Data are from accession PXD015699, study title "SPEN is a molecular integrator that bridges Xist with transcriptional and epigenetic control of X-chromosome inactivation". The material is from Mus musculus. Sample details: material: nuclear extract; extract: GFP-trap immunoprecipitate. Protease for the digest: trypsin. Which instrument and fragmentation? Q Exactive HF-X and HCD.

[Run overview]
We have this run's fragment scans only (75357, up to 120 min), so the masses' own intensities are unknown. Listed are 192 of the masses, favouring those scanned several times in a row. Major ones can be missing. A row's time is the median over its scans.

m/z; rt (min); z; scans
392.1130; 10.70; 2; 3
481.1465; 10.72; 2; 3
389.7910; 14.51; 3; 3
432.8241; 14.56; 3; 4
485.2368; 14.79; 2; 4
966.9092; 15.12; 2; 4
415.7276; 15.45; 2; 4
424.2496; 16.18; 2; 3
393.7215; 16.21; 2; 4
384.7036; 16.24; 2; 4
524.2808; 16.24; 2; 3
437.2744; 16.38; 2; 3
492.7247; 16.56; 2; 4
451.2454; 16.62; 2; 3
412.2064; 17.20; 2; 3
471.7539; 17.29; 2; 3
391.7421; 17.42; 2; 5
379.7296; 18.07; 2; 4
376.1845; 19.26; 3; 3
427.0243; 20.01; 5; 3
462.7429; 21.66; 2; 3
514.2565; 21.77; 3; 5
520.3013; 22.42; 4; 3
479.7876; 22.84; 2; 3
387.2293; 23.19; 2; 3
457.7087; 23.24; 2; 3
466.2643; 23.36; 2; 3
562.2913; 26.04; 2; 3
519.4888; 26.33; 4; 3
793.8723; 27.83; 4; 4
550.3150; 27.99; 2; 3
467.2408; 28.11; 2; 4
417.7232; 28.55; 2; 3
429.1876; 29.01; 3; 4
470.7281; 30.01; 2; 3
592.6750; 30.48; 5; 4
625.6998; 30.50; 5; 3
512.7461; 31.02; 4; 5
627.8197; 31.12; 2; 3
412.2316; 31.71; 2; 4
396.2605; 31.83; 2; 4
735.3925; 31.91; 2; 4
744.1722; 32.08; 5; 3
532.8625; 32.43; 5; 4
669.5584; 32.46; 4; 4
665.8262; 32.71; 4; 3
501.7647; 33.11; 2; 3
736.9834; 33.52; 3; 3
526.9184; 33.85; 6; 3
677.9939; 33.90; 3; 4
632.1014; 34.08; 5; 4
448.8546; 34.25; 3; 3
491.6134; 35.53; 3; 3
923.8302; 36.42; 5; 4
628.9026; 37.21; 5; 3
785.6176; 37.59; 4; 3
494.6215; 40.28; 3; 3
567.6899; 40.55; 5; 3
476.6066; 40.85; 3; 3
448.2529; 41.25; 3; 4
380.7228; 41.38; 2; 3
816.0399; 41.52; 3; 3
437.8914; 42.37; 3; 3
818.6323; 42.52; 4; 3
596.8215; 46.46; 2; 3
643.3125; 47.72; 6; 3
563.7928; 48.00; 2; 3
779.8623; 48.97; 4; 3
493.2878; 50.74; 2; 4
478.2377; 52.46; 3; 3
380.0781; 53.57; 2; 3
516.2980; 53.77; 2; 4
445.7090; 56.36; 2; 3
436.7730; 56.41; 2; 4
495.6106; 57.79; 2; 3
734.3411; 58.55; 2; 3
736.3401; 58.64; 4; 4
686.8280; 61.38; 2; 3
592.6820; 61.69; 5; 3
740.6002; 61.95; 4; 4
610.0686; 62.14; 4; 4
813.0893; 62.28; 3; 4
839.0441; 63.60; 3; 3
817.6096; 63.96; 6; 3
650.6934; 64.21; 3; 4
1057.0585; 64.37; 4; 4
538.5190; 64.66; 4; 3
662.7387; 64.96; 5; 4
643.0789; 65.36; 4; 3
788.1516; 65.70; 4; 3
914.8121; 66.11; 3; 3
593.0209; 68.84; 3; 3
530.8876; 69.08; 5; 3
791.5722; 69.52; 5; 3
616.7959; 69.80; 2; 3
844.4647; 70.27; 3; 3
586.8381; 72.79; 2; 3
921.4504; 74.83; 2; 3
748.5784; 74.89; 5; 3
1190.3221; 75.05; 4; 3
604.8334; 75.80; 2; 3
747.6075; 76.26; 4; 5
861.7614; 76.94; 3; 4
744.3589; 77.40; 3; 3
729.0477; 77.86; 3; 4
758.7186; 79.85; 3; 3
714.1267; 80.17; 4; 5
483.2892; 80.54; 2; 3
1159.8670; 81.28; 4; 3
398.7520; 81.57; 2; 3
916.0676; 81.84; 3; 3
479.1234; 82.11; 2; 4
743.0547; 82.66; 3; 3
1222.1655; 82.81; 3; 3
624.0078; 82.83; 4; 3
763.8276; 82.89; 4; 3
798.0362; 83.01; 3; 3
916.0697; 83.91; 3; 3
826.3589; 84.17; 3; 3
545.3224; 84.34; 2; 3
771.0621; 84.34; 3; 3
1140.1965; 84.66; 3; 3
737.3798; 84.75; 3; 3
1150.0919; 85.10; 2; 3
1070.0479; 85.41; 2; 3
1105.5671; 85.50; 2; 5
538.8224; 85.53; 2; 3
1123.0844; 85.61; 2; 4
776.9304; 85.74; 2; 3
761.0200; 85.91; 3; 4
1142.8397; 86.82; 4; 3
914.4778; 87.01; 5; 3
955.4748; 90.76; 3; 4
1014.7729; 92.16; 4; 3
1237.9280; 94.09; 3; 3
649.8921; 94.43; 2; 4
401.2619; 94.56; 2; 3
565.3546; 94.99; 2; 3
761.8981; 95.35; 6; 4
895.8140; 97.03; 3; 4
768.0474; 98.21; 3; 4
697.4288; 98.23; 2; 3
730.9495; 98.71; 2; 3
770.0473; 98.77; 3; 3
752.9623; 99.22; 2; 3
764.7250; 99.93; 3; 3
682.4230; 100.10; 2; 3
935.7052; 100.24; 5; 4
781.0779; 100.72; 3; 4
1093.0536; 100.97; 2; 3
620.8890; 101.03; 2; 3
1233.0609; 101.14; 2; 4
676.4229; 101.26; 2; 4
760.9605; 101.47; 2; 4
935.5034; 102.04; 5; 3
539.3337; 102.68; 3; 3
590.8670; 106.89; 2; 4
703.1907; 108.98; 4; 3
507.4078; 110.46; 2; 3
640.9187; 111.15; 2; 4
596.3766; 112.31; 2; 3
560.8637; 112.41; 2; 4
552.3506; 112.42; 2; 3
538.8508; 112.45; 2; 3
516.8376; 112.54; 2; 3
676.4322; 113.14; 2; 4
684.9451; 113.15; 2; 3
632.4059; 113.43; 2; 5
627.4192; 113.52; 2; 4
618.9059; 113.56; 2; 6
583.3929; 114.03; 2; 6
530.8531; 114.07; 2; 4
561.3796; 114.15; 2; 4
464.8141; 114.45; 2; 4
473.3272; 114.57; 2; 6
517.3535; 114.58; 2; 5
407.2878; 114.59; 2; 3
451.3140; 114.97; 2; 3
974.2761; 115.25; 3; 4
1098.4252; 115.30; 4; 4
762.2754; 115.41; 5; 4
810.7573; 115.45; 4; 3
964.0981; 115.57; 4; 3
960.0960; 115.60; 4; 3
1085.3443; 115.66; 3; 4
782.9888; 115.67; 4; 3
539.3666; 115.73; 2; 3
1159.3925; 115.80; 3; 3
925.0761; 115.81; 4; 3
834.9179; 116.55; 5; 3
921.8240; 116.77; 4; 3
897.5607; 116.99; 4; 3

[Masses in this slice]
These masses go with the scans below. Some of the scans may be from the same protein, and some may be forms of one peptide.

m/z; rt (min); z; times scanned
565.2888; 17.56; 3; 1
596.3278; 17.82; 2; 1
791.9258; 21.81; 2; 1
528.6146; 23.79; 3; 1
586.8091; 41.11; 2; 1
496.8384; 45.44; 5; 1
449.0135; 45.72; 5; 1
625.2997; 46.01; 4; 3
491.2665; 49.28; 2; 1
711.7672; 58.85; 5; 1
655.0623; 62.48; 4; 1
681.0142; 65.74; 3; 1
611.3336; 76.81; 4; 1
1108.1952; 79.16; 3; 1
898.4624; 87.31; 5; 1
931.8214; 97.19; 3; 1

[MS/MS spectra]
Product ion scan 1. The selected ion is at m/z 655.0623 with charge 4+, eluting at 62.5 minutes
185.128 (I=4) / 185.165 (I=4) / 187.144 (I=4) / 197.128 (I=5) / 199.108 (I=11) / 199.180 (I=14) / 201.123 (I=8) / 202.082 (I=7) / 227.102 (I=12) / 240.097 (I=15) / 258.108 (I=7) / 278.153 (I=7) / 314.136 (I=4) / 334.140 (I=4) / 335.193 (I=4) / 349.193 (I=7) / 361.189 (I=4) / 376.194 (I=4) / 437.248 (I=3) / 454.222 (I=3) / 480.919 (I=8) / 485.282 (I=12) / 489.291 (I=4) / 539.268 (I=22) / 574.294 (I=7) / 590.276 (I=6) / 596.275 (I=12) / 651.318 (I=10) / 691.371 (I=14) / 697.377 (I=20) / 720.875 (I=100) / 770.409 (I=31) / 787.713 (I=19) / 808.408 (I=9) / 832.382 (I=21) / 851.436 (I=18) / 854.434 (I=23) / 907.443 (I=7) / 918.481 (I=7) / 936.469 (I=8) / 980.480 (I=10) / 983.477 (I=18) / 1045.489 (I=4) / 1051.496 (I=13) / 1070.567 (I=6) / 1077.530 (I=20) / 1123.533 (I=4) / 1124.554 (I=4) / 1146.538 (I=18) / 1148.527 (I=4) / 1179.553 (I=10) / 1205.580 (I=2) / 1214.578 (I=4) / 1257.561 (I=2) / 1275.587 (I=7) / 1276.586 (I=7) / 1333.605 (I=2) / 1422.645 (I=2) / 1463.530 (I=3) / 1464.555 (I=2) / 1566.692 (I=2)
Proposed sequence: EQPPRFAQPGSFEYEYAMRWK
Confidence: 99%
Identified fragments:
| m/z | ion |
|---|---|
| 240.097 | b2-H2O |
| 258.108 | b2 |
| 489.291 | y3 |
| 691.371 | y5 |
| 697.377 | internal PPRFAQ |
| 808.408 | b7-H2O |
| 832.382 | y13++ |
| 854.434 | y6 |
| 936.469 | b8-H2O |
| 983.477 | y7 |
| 1123.533 | y18-NH3++ |
| 1146.538 | y8 |
| 1257.561 | y9-H2O |
| 1275.587 | y9 |
| 1276.586 | y9 iso1 |
| 1422.645 | y10 |
| 1566.692 | y12 |

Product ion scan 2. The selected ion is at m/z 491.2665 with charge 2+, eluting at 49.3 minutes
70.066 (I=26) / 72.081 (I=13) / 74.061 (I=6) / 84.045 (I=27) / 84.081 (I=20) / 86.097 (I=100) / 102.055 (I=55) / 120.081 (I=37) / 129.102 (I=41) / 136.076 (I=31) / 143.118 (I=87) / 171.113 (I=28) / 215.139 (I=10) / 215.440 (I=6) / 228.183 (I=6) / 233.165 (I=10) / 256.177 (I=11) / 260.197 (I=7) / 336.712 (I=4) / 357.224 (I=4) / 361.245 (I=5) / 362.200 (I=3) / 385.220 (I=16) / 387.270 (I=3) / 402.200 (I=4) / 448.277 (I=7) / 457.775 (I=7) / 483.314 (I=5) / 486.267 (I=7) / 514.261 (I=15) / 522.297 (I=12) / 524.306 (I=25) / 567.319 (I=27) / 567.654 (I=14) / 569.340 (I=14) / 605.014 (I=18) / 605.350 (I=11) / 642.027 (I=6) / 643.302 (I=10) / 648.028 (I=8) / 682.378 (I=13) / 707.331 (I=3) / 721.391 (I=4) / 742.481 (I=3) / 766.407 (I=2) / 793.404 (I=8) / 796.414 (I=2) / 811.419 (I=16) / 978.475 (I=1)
Proposed sequence: GLESFSTLK
Confidence: 99%
Identified fragments:
| m/z | ion |
|---|---|
| 74.061 | Imm-T |
| 84.045 | Imm-E-H2O |
| 84.081 | Imm-K-NH3 |
| 86.097 | Imm-L/I |
| 102.055 | Imm-E |
| 120.081 | Imm-F |
| 129.102 | y1-H2O |
| 143.118 | a2 |
| 171.113 | b2 |
| 260.197 | y2 |
| 361.245 | y3 |
| 448.277 | y4 |
| 682.378 | y6 |
| 793.404 | y7-H2O |
| 811.419 | y7 |

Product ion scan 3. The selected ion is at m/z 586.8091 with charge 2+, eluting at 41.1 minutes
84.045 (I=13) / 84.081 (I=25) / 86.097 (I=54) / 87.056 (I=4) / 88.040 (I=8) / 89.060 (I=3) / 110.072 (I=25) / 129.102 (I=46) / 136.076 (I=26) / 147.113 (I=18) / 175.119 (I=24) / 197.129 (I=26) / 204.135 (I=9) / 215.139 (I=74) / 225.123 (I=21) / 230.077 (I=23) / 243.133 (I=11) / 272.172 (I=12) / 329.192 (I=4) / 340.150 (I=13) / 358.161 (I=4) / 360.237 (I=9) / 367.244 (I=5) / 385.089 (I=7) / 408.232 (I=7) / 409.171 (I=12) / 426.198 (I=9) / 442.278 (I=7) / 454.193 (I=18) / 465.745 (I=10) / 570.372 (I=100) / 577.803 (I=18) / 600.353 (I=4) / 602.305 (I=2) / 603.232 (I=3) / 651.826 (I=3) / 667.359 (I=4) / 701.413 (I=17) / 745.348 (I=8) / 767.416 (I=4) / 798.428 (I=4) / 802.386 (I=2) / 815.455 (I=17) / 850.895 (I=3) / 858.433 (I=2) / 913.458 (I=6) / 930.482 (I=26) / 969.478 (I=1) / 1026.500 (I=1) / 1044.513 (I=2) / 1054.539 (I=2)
Proposed sequence: ELDNMPLRGK
Confidence: 99%
Identified fragments:
| m/z | ion |
|---|---|
| 84.045 | Imm-E-H2O |
| 84.081 | Imm-K-NH3 |
| 86.097 | Imm-L/I |
| 87.056 | Imm-N |
| 88.040 | Imm-D |
| 129.102 | y1-H2O |
| 147.113 | y1 |
| 204.135 | y2 |
| 215.139 | a2 |
| 225.123 | b2-H2O |
| 230.077 | internal DN |
| 243.133 | b2 |
| 340.150 | b3-H2O |
| 358.161 | b3 |
| 360.237 | y3 |
| 367.244 | internal PLR |
| 408.232 | y7++ |
| 454.193 | b4-H2O |
| 465.745 | y8++ |
| 570.372 | y5 |
| 577.803 | precursor-H2O++ |
| 701.413 | y6 |
| 798.428 | y7-NH3 |
| 815.455 | y7 |
| 913.458 | y8-NH3 |
| 930.482 | y8 |
| 969.478 | b8 |
| 1026.500 | b9 |

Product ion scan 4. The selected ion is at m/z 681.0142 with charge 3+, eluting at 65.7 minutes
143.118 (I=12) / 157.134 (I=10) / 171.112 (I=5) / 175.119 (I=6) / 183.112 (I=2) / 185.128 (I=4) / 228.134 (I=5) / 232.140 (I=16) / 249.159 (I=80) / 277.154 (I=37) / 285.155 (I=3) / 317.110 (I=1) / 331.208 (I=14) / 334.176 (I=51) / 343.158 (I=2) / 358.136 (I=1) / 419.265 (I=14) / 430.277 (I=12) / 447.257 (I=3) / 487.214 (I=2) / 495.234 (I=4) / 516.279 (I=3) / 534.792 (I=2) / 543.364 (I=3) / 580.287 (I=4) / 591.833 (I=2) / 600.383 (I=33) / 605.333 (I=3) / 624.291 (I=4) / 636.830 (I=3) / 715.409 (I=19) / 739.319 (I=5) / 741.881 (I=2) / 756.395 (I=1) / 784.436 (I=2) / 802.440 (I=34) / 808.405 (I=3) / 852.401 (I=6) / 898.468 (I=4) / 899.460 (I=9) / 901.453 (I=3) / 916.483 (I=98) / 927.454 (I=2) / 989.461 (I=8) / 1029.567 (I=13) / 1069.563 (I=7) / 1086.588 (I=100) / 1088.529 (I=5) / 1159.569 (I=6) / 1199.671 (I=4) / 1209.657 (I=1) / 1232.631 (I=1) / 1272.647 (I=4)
Proposed sequence: ALNQDQVIAVHIDNGFMR
Confidence: 90%
Identified fragments:
| m/z | ion |
|---|---|
| 157.134 | a2 |
| 175.119 | y1 |
| 185.128 | b2 |
| 495.234 | y8++ |
| 580.287 | y10++ |
| 624.291 | y5 |
| 636.830 | y11++ |
| 739.319 | y6 |
| 741.881 | y13-NH3++ |
| 852.401 | y7 |
| 989.461 | y8 |
| 1088.529 | y9 |
| 1159.569 | y10 |
| 1272.647 | y11 |
Apparently also in the isolation window: YLGINSDGLVVGR (2+, m/z 681.87): y2 232.140, b2 277.154, y3 331.208, b3 334.176, y4 430.277, b4 447.257, y5 543.364, y6 600.383, y7 715.409, y8 802.440, y9 916.483, y10 1029.567, y11 1086.588, y12 1199.671

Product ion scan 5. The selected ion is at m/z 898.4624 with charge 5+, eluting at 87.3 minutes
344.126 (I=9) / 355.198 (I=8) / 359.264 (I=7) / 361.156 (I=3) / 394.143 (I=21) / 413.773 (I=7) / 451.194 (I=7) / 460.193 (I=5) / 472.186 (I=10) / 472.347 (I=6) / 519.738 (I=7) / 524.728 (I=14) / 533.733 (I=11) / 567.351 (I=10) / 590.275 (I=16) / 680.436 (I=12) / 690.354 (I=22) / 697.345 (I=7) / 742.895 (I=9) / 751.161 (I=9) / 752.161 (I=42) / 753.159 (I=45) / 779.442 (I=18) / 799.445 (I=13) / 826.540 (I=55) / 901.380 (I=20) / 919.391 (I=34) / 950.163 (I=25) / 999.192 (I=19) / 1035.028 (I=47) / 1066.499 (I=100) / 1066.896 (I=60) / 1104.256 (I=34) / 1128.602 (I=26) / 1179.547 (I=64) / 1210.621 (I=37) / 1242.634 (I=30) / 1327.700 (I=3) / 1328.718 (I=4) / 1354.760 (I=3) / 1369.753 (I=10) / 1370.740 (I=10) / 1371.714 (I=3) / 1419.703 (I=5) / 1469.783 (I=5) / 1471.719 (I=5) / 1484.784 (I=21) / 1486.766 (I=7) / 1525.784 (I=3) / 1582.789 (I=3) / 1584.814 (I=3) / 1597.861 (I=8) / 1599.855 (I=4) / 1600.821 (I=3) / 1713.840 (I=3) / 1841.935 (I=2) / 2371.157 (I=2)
Proposed sequence: ALDRCSEGSFLLTTFPRPVTVEPMDQLDDEEGLPEKLVIK
Confidence: 90%
Identified fragments:
| m/z | ion |
|---|---|
| 344.126 | internal PMD |
| 355.198 | internal PEK |
| 359.264 | y3 |
| 413.773 | y7++ |
| 451.194 | b9-H2O++ |
| 460.193 | b9++ |
| 472.186 | internal PMDQ |
| 472.347 | y4 |
| 524.728 | b10-H2O++ |
| 533.733 | b10++ |
| 567.351 | internal PEKLV |
| 590.275 | b11++ |
| 680.436 | internal PEKLVI |
| 690.354 | y18+++ |
| 697.345 | b13++ |
| 742.895 | y13++ |
| 799.445 | y14++ |
| 826.540 | y7 |
| 901.380 | b9-H2O |
| 919.391 | b9 |
| 1035.028 | y18++ |
| 1179.547 | b11 |
| 1210.621 | b22++ |
| 1369.753 | y12 |
| 1484.784 | y13 |
| 1597.861 | y14 |

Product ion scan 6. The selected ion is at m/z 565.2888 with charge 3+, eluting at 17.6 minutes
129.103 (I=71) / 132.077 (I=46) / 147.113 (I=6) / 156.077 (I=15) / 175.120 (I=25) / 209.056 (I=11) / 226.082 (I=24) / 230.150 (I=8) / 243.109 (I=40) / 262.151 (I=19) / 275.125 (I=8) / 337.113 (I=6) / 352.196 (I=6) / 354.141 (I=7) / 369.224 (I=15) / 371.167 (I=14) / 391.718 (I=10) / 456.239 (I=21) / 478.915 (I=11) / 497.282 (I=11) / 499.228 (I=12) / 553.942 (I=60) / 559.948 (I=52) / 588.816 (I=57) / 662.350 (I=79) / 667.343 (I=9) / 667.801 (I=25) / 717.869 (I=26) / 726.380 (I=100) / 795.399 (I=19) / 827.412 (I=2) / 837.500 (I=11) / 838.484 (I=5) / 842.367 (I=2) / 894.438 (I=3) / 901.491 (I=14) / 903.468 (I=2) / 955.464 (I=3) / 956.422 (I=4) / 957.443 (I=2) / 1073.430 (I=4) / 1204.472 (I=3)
Proposed sequence: NQQFHKEREQPPR
Confidence: 99%
Identified fragments:
| m/z | ion |
|---|---|
| 175.120 | y1 |
| 226.082 | b2-NH3 |
| 243.109 | b2 |
| 352.196 | y3-NH3 |
| 354.141 | b3-NH3 |
| 369.224 | y3 |
| 371.167 | b3 |
| 391.718 | y6++ |
| 456.239 | y7++ |
| 497.282 | y4 |
| 588.816 | y9++ |
| 662.350 | y10++ |
| 717.869 | y11-NH3++ |
| 726.380 | y11++ |

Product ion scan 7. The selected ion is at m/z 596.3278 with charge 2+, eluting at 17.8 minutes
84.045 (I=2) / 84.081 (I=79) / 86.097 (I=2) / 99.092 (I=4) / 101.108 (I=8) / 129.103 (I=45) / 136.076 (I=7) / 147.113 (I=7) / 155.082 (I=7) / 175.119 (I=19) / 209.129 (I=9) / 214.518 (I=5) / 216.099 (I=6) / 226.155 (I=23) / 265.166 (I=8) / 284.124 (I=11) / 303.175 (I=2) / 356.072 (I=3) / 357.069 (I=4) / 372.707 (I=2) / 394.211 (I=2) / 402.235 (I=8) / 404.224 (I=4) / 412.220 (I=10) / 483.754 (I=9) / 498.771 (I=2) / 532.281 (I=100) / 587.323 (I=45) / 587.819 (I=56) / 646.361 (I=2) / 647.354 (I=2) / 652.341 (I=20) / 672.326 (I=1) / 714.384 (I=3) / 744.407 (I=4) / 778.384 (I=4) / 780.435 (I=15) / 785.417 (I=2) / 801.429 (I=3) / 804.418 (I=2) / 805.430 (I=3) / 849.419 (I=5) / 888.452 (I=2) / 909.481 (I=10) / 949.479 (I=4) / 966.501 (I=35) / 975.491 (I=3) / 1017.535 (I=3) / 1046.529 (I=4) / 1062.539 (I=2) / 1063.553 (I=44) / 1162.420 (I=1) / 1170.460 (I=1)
Proposed sequence: KPGEKTFTQR
Confidence: 99%
Identified fragments:
| m/z | ion |
|---|---|
| 84.045 | Imm-E-H2O |
| 84.081 | Imm-K-NH3 |
| 101.108 | a1 |
| 155.082 | internal PG |
| 175.119 | y1 |
| 209.129 | b2-NH3 |
| 226.155 | b2 |
| 265.166 | b3-H2O |
| 284.124 | internal PGE |
| 303.175 | y2 |
| 394.211 | b4-H2O |
| 404.224 | y3 |
| 412.220 | b4 |
| 483.754 | y8++ |
| 532.281 | y9++ |
| 587.323 | precursor-H2O++ |
| 587.819 | precursor-NH3++ |
| 652.341 | y5 |
| 780.435 | y6 |
| 909.481 | y7 |
| 949.479 | y8-NH3 |
| 966.501 | y8 |
| 1017.535 | b9 |
| 1046.529 | y9-NH3 |
| 1063.553 | y9 |

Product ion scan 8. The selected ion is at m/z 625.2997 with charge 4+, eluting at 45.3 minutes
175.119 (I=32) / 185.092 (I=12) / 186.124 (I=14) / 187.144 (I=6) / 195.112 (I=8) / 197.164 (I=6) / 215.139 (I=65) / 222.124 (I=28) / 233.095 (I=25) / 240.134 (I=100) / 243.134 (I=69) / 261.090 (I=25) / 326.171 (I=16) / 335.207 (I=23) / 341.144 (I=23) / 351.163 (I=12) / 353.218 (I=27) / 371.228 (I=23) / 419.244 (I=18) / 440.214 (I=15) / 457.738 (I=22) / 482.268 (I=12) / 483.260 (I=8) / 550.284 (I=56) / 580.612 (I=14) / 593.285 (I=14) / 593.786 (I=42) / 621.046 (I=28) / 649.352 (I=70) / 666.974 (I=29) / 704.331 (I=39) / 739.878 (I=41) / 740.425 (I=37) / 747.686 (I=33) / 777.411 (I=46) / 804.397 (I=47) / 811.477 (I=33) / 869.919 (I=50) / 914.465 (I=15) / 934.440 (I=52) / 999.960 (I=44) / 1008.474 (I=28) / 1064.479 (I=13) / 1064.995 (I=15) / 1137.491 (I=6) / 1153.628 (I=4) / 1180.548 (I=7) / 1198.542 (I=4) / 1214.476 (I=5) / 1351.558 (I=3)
Proposed sequence: EKLEMEMEAARHEHQVMLMR
Confidence: 99%
Identified fragments:
| m/z | ion |
|---|---|
| 175.119 | y1 |
| 215.139 | internal LE-CO |
| 233.095 | internal EM-CO |
| 240.134 | b2-H2O |
| 243.134 | internal LE |
| 261.090 | internal EM |
| 353.218 | b3-H2O |
| 371.228 | b3 |
| 419.244 | y3 |
| 457.738 | y7++ |
| 550.284 | y4 |
| 621.046 | precursor-NH3++++ |
| 649.352 | y5 |
| 666.974 | y16+++ |
| 739.878 | y12++ |
| 747.686 | y18+++ |
| 777.411 | y6 |
| 804.397 | y13++ |
| 869.919 | y14++ |
| 914.465 | y7 |
| 934.440 | y15++ |
| 999.960 | y16++ |
| 1064.479 | y17++ |

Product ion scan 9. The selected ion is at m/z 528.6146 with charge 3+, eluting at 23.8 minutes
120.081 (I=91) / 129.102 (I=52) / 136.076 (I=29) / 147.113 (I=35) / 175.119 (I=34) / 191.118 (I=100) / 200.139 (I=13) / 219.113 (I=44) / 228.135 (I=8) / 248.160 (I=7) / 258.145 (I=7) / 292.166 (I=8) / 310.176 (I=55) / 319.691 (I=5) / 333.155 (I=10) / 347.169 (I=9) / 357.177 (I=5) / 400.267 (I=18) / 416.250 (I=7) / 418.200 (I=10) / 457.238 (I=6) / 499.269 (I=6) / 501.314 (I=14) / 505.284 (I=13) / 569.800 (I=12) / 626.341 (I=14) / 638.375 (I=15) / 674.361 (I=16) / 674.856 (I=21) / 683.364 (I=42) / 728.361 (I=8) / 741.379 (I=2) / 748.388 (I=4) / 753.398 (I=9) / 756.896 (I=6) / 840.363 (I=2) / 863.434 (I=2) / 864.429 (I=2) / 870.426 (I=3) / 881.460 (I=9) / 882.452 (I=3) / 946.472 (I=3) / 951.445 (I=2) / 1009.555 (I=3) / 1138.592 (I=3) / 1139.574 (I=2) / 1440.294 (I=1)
Proposed sequence: AFNLEKQN[Deamidated]HTPRK
Confidence: 98%
Identified fragments:
| m/z | ion |
|---|---|
| 120.081 | Imm-F |
| 129.102 | y1-H2O |
| 147.113 | y1 |
| 191.118 | a2 |
| 200.139 | internal NL-CO |
| 219.113 | b2 |
| 228.135 | internal NL |
| 258.145 | internal EK |
| 319.691 | y5++ |
| 333.155 | b3 |
| 357.177 | internal NLE |
| 400.267 | y3 |
| 501.314 | y4 |
| 505.284 | y8++ |
| 569.800 | y9++ |
| 626.341 | y10++ |
| 638.375 | y5 |
| 674.361 | y11-H2O++ |
| 674.856 | y11-NH3++ |
| 683.364 | y11++ |
| 748.388 | y12-NH3++ |
| 753.398 | y6 |
| 756.896 | y12++ |
| 863.434 | y7-H2O |
| 864.429 | y7-NH3 |
| 881.460 | y7 |
| 946.472 | b8 |
| 1009.555 | y8 |
| 1138.592 | y9 |

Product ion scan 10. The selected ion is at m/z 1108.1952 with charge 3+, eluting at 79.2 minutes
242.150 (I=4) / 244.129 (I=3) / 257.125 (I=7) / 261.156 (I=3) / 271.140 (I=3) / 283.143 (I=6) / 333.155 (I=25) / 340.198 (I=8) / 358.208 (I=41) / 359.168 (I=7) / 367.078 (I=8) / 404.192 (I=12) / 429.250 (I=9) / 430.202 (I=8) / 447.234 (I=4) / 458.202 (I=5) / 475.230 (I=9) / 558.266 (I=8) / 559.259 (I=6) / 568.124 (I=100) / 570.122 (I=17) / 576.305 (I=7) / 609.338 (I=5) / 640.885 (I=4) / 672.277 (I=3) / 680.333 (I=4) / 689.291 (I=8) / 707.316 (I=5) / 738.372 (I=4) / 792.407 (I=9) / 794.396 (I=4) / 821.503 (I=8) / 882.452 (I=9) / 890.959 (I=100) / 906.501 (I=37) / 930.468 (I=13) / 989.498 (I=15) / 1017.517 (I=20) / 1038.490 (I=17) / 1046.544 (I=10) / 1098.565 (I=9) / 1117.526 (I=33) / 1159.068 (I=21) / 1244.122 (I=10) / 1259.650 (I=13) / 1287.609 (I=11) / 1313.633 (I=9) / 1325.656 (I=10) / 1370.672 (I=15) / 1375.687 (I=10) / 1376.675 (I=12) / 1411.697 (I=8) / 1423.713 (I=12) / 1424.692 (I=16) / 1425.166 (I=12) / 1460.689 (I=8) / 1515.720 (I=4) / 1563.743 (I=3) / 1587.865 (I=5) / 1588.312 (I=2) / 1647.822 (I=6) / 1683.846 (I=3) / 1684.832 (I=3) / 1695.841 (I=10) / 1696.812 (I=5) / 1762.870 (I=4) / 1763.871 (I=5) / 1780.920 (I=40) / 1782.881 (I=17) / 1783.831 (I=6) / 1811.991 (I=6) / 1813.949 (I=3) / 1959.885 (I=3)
Proposed sequence: FGQAATMEGIGAIGGT[Phospho]PPAFNRPAPGAEFAPNK
Confidence: 85%
Identified fragments:
| m/z | ion |
|---|---|
| 242.150 | internal IGA |
| 244.129 | y2-NH3 |
| 257.125 | internal GQA |
| 261.156 | y2 |
| 271.140 | internal QAA |
| 283.143 | internal APN |
| 333.155 | b3 |
| 340.198 | y3-H2O |
| 358.208 | y3 |
| 404.192 | b4 |
| 429.250 | y4 |
| 447.234 | a5 |
| 458.202 | b5-NH3 |
| 475.230 | b5 |
| 558.266 | b6-H2O |
| 559.259 | b6-NH3 |
| 576.305 | y5 |
| 707.316 | b7 |
| 882.452 | y17-NH3++ |
| 890.959 | y17++ |
| 930.468 | y9 |
| 989.498 | y20-H3PO4++ |
| 1038.490 | y20++ |
| 1098.565 | y11 |
| 1159.068 | y23++ |
| 1244.122 | y25++ |
| 1259.650 | y26-H3PO4++ |
| 1287.609 | b14-NH3 |
| 1375.687 | y28-H3PO4++ |
| 1424.692 | y28++ |
| 1683.846 | y16 |
| 1762.870 | y17-H2O |
| 1763.871 | y17-NH3 |
| 1780.920 | y17 |

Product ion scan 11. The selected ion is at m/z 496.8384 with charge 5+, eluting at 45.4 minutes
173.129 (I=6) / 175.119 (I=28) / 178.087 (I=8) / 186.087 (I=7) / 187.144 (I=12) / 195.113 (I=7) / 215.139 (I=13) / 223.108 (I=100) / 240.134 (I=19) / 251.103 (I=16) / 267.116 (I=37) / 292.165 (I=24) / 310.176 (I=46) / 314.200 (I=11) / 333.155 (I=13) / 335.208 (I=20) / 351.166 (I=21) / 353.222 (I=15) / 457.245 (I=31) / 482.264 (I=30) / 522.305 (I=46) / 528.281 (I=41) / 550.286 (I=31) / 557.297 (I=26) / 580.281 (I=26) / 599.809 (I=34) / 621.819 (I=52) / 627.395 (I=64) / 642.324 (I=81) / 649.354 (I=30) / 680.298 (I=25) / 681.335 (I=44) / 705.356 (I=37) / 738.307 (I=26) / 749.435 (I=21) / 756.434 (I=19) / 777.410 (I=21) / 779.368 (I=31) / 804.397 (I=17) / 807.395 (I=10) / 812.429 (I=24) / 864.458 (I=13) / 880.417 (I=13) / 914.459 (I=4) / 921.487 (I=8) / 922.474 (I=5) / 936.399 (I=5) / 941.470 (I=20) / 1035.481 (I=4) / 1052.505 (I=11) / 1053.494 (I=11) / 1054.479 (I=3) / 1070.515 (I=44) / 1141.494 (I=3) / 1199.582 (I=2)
Against scan 8, this peptide measures about 18.01 Da lighter. Recurring here: that scan's y1, y4, y5, y6, y7 and y13++. Shifted by that mass: that scan's b3 to 353.222.
Proposed sequence: [Glu->pyro-Glu]-EKLEMEMEAARHEHQVMLMR
Confidence: 55%
Identified fragments:
| m/z | ion |
|---|---|
| 175.119 | y1 |
| 223.108 | b2-NH3 |
| 240.134 | b2 |
| 335.208 | b3-H2O |
| 353.222 | b3 |
| 482.264 | b4 |
| 550.286 | y4 |
| 580.281 | y14+++ |
| 649.354 | y5 |
| 777.410 | y6 |
| 804.397 | y13++ |
| 914.459 | y7 |

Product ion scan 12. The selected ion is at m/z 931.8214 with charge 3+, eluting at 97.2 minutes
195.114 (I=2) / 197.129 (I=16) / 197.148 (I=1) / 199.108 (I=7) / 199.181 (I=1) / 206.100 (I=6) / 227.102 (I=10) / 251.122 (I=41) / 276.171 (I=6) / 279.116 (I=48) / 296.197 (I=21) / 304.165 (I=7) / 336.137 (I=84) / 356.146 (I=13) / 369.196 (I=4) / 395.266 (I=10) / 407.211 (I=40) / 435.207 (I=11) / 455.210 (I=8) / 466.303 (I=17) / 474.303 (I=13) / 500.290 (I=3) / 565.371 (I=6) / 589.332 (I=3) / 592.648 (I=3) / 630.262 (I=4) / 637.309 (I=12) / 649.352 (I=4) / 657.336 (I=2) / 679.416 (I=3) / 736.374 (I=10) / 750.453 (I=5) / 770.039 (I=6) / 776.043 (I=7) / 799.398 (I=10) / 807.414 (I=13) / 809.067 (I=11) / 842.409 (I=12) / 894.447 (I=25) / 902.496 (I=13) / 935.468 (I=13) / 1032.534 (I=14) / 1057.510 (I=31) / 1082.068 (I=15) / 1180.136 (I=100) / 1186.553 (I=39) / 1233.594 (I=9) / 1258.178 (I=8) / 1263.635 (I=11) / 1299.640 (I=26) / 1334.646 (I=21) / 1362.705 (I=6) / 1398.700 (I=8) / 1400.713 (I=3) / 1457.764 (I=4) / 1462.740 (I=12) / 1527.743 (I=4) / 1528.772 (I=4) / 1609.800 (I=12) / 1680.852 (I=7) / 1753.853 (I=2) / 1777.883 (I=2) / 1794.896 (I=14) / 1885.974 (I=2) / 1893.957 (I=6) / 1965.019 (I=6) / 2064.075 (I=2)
Proposed sequence: MFGVPVVVAVNAFKTDTDAELDLVSR
Confidence: 75%
Identified fragments:
| m/z | ion |
|---|---|
| 197.129 | internal VP |
| 251.122 | a2 |
| 276.171 | internal FK |
| 279.116 | b2 |
| 296.197 | internal VPV |
| 304.165 | internal FGV |
| 336.137 | b3 |
| 395.266 | internal VPVV |
| 407.211 | a4 |
| 435.207 | b4 |
| 466.303 | internal PVVVA |
| 474.303 | y4 |
| 565.371 | internal PVVVAV |
| 589.332 | y5 |
| 902.496 | y8 |
| 1032.534 | y19++ |
| 1082.068 | y20++ |
| 1180.136 | y22++ |
| 1233.594 | y11 |
| 1258.178 | y24++ |
| 1334.646 | y12 |
| 1462.740 | y13 |
| 1609.800 | y14 |
| 1680.852 | y15 |
| 1777.883 | y16-NH3 |
| 1794.896 | y16 |
| 1893.957 | y17 |
| 1965.019 | y18 |
| 2064.075 | y19 |

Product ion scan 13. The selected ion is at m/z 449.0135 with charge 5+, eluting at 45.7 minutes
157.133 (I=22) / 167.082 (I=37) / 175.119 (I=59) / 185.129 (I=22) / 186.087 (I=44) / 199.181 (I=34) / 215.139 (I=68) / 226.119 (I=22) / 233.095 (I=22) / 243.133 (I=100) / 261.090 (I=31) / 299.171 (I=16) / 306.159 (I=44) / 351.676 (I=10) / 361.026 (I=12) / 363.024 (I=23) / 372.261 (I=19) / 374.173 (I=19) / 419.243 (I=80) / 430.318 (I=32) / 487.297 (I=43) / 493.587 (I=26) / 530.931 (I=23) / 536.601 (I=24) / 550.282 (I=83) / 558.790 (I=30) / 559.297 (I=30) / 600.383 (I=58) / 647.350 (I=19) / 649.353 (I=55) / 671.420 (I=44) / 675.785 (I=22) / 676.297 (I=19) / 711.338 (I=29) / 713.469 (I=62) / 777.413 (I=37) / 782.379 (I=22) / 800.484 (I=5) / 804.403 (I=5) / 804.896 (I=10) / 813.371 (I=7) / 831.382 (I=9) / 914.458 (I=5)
Compared with scan 8, the neutral mass is about 257.14 Da lighter. Shared peaks include that scan's y1, y3, y4, y5, y6 and y13++.
Proposed sequence: LEMEMEAARHEHQVMLMR
Confidence: 99%
Identified fragments:
| m/z | ion |
|---|---|
| 175.119 | y1 |
| 215.139 | a2 |
| 233.095 | internal EM-CO |
| 243.133 | b2 |
| 261.090 | internal EM |
| 306.159 | y2 |
| 374.173 | b3 |
| 419.243 | y3 |
| 493.587 | y12+++ |
| 536.601 | y13+++ |
| 550.282 | y4 |
| 649.353 | y5 |
| 777.413 | y6 |
| 804.403 | y13++ |
Apparently also in the isolation window: GQLLAQLR (2+, m/z 449.78): b2 186.087, b3 299.171, y4 487.297, y5 600.383, y6 713.469

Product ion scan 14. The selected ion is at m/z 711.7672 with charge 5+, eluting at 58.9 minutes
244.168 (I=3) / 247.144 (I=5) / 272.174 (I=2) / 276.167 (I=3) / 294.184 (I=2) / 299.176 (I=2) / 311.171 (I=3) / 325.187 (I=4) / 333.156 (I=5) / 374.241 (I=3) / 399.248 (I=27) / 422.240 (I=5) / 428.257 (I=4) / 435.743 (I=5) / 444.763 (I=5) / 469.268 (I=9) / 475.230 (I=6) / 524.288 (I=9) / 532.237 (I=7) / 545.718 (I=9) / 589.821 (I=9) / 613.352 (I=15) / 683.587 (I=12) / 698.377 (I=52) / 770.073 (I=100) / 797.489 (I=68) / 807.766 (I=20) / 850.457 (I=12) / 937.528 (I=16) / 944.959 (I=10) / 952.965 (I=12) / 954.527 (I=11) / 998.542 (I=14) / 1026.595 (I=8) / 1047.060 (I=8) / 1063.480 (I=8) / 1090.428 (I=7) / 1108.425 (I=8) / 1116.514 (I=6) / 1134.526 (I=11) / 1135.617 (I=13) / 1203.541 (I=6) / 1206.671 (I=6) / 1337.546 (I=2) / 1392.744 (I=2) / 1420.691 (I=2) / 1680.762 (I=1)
Proposed sequence: FGQAATMEGIGAIGGTPPAFNRPAPGAEFAPNKRR
Confidence: 90%
Identified fragments:
| m/z | ion |
|---|---|
| 333.156 | b3 |
| 399.248 | internal NKR |
| 444.763 | y7++ |
| 475.230 | b5 |
| 698.377 | y19+++ |
| 770.073 | y22+++ |
| 807.766 | y23+++ |
| 850.457 | y25+++ |
| 998.542 | y18++ |
| 1047.060 | y19++ |
| 1063.480 | b11 |
| 1116.514 | b12-H2O |
| 1134.526 | b12 |
| 1392.744 | y13-H2O |
Apparently also in the isolation window: AGPPVPASHIAPTPVQPPMIR (3+, m/z 711.73): b5 422.240, y5 613.352, y8 937.528, y11 1206.671

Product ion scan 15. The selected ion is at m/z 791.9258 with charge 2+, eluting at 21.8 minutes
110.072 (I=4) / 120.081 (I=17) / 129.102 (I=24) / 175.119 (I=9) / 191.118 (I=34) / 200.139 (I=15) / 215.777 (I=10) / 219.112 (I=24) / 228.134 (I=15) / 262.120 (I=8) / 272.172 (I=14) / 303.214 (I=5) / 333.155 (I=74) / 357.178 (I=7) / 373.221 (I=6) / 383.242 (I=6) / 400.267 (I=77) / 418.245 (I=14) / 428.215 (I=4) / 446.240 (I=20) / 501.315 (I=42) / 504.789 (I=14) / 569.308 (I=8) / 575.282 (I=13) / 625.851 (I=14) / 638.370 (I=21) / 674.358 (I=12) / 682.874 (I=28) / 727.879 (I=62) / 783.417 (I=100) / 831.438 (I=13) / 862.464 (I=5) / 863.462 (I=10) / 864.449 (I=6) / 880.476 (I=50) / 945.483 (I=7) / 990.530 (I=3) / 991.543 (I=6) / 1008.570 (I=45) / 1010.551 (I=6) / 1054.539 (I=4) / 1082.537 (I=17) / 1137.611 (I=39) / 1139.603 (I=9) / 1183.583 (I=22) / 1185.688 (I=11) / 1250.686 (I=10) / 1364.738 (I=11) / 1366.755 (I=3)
Compared with scan 9, the neutral mass is about 0.98 Da lighter. Shared peaks include scan 9's b2, b3, y3, y4 and y5. Moved by the same mass, divided by the ion's charge: scan 9's b8 to 945.483, y7 to 880.476, y8 to 1008.570, y8++ to 504.789, y9 to 1137.611.
Proposed sequence: AFNLEKQNHTPRK
Confidence: 99%
Identified fragments:
| m/z | ion |
|---|---|
| 110.072 | Imm-H |
| 120.081 | Imm-F |
| 129.102 | y1-H2O |
| 191.118 | a2 |
| 200.139 | internal NL-CO |
| 219.112 | b2 |
| 228.134 | internal NL |
| 262.120 | internal FN |
| 303.214 | y2 |
| 333.155 | b3 |
| 357.178 | internal NLE |
| 383.242 | y3-NH3 |
| 400.267 | y3 |
| 418.245 | a4 |
| 446.240 | b4 |
| 501.315 | y4 |
| 504.789 | y8++ |
| 569.308 | y9++ |
| 575.282 | b5 |
| 625.851 | y10++ |
| 638.370 | y5 |
| 674.358 | y11-NH3++ |
| 682.874 | y11++ |
| 783.417 | precursor-NH3++ |
| 831.438 | b7 |
| 862.464 | y7-H2O |
| 880.476 | y7 |
| 945.483 | b8 |
| 991.543 | y8-NH3 |
| 1008.570 | y8 |
| 1054.539 | a9 |
| 1082.537 | b9 |
| 1137.611 | y9 |
| 1183.583 | b10 |
| 1250.686 | y10 |
| 1364.738 | y11 |

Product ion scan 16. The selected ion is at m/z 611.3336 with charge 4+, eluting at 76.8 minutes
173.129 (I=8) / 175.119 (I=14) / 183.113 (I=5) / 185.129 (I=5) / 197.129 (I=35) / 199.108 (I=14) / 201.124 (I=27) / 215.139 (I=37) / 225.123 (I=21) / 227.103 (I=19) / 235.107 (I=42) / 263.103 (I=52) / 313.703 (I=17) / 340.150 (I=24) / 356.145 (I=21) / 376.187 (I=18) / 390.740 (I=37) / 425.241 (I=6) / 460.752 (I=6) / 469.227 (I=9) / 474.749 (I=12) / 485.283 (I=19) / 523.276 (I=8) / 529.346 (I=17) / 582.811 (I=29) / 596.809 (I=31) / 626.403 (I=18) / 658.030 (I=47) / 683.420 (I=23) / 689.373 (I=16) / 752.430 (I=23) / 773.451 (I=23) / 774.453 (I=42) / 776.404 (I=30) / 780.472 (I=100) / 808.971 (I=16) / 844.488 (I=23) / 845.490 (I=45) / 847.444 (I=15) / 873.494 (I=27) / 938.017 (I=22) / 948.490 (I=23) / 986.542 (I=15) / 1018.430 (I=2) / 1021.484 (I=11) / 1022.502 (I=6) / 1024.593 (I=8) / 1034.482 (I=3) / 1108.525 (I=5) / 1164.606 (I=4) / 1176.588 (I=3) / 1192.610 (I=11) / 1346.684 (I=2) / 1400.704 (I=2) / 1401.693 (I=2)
Proposed sequence: ELDLPEELVSRHPFPGPGLAIR
Confidence: 99%
Identified fragments:
| m/z | ion |
|---|---|
| 175.119 | y1 |
| 185.129 | internal LA |
| 199.108 | internal PE-CO |
| 215.139 | a2 |
| 225.123 | b2-H2O |
| 227.103 | internal PE |
| 313.703 | y6++ |
| 340.150 | b3-H2O |
| 356.145 | internal PEE |
| 390.740 | y8++ |
| 469.227 | internal LPEE |
| 529.346 | y5 |
| 626.403 | y6 |
| 658.030 | y18+++ |
| 683.420 | y7 |
| 752.430 | y14++ |
| 780.472 | y8 |
| 808.971 | y15++ |
| 873.494 | y16++ |
| 938.017 | y17++ |
| 948.490 | b17-H2O++ |
| 986.542 | y18++ |
| 1024.593 | y10 |
| 1400.704 | b12-H2O |
| 1401.693 | b12-NH3 |

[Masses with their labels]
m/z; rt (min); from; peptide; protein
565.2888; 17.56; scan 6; NQQFHKEREQPPR; Nono
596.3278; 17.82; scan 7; KPGEKTFTQR; Nono
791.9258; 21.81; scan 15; AFNLEKQNHTPRK; Nono
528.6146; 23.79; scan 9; AFNLEKQN[Deamidated]HTPRK; Nono
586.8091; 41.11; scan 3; ELDNMPLRGK; Nono
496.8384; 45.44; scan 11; [Glu->pyro-Glu]-EKLEMEMEAARHEHQVMLMR (uncertain); Nono, if the peptide is right
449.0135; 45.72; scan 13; LEMEMEAARHEHQVMLMR; Nono
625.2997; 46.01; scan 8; EKLEMEMEAARHEHQVMLMR; Nono
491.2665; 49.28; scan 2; GLESFSTLK; Ice1
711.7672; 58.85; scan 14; FGQAATMEGIGAIGGTPPAFNRPAPGAEFAPNKRR; Nono
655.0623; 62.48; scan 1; EQPPRFAQPGSFEYEYAMRWK; Nono
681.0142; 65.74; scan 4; ALNQDQVIAVHIDNGFMR; Gmps
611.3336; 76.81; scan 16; ELDLPEELVSRHPFPGPGLAIR; Gmps
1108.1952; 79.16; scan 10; FGQAATMEGIGAIGGT[Phospho]PPAFNRPAPGAEFAPNK; Nono
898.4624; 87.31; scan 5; ALDRCSEGSFLLTTFPRPVTVEPMDQLDDEEGLPEKLVIK; Nono
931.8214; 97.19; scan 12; MFGVPVVVAVNAFKTDTDAELDLVSR (uncertain); -

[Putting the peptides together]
- Scans 1, 3, 5, 6, 7, 8, 9, 10, 13, 14 and 15: 10 peptides of Non-POU domain-containing octamer-binding protein (Nono, Q99K48). These scans cover residues 6-18, 66-75, 130-139, 206-274, 296-315 and 437-471 of its 473 residues. Scan 11 may belong here too.
- Scans 4 and 16: 2 peptides of GMP synthase [glutamine-hydrolyzing] (Gmps, Q3THK7). These scans cover residues 259-276 and 425-446 of its 693 residues.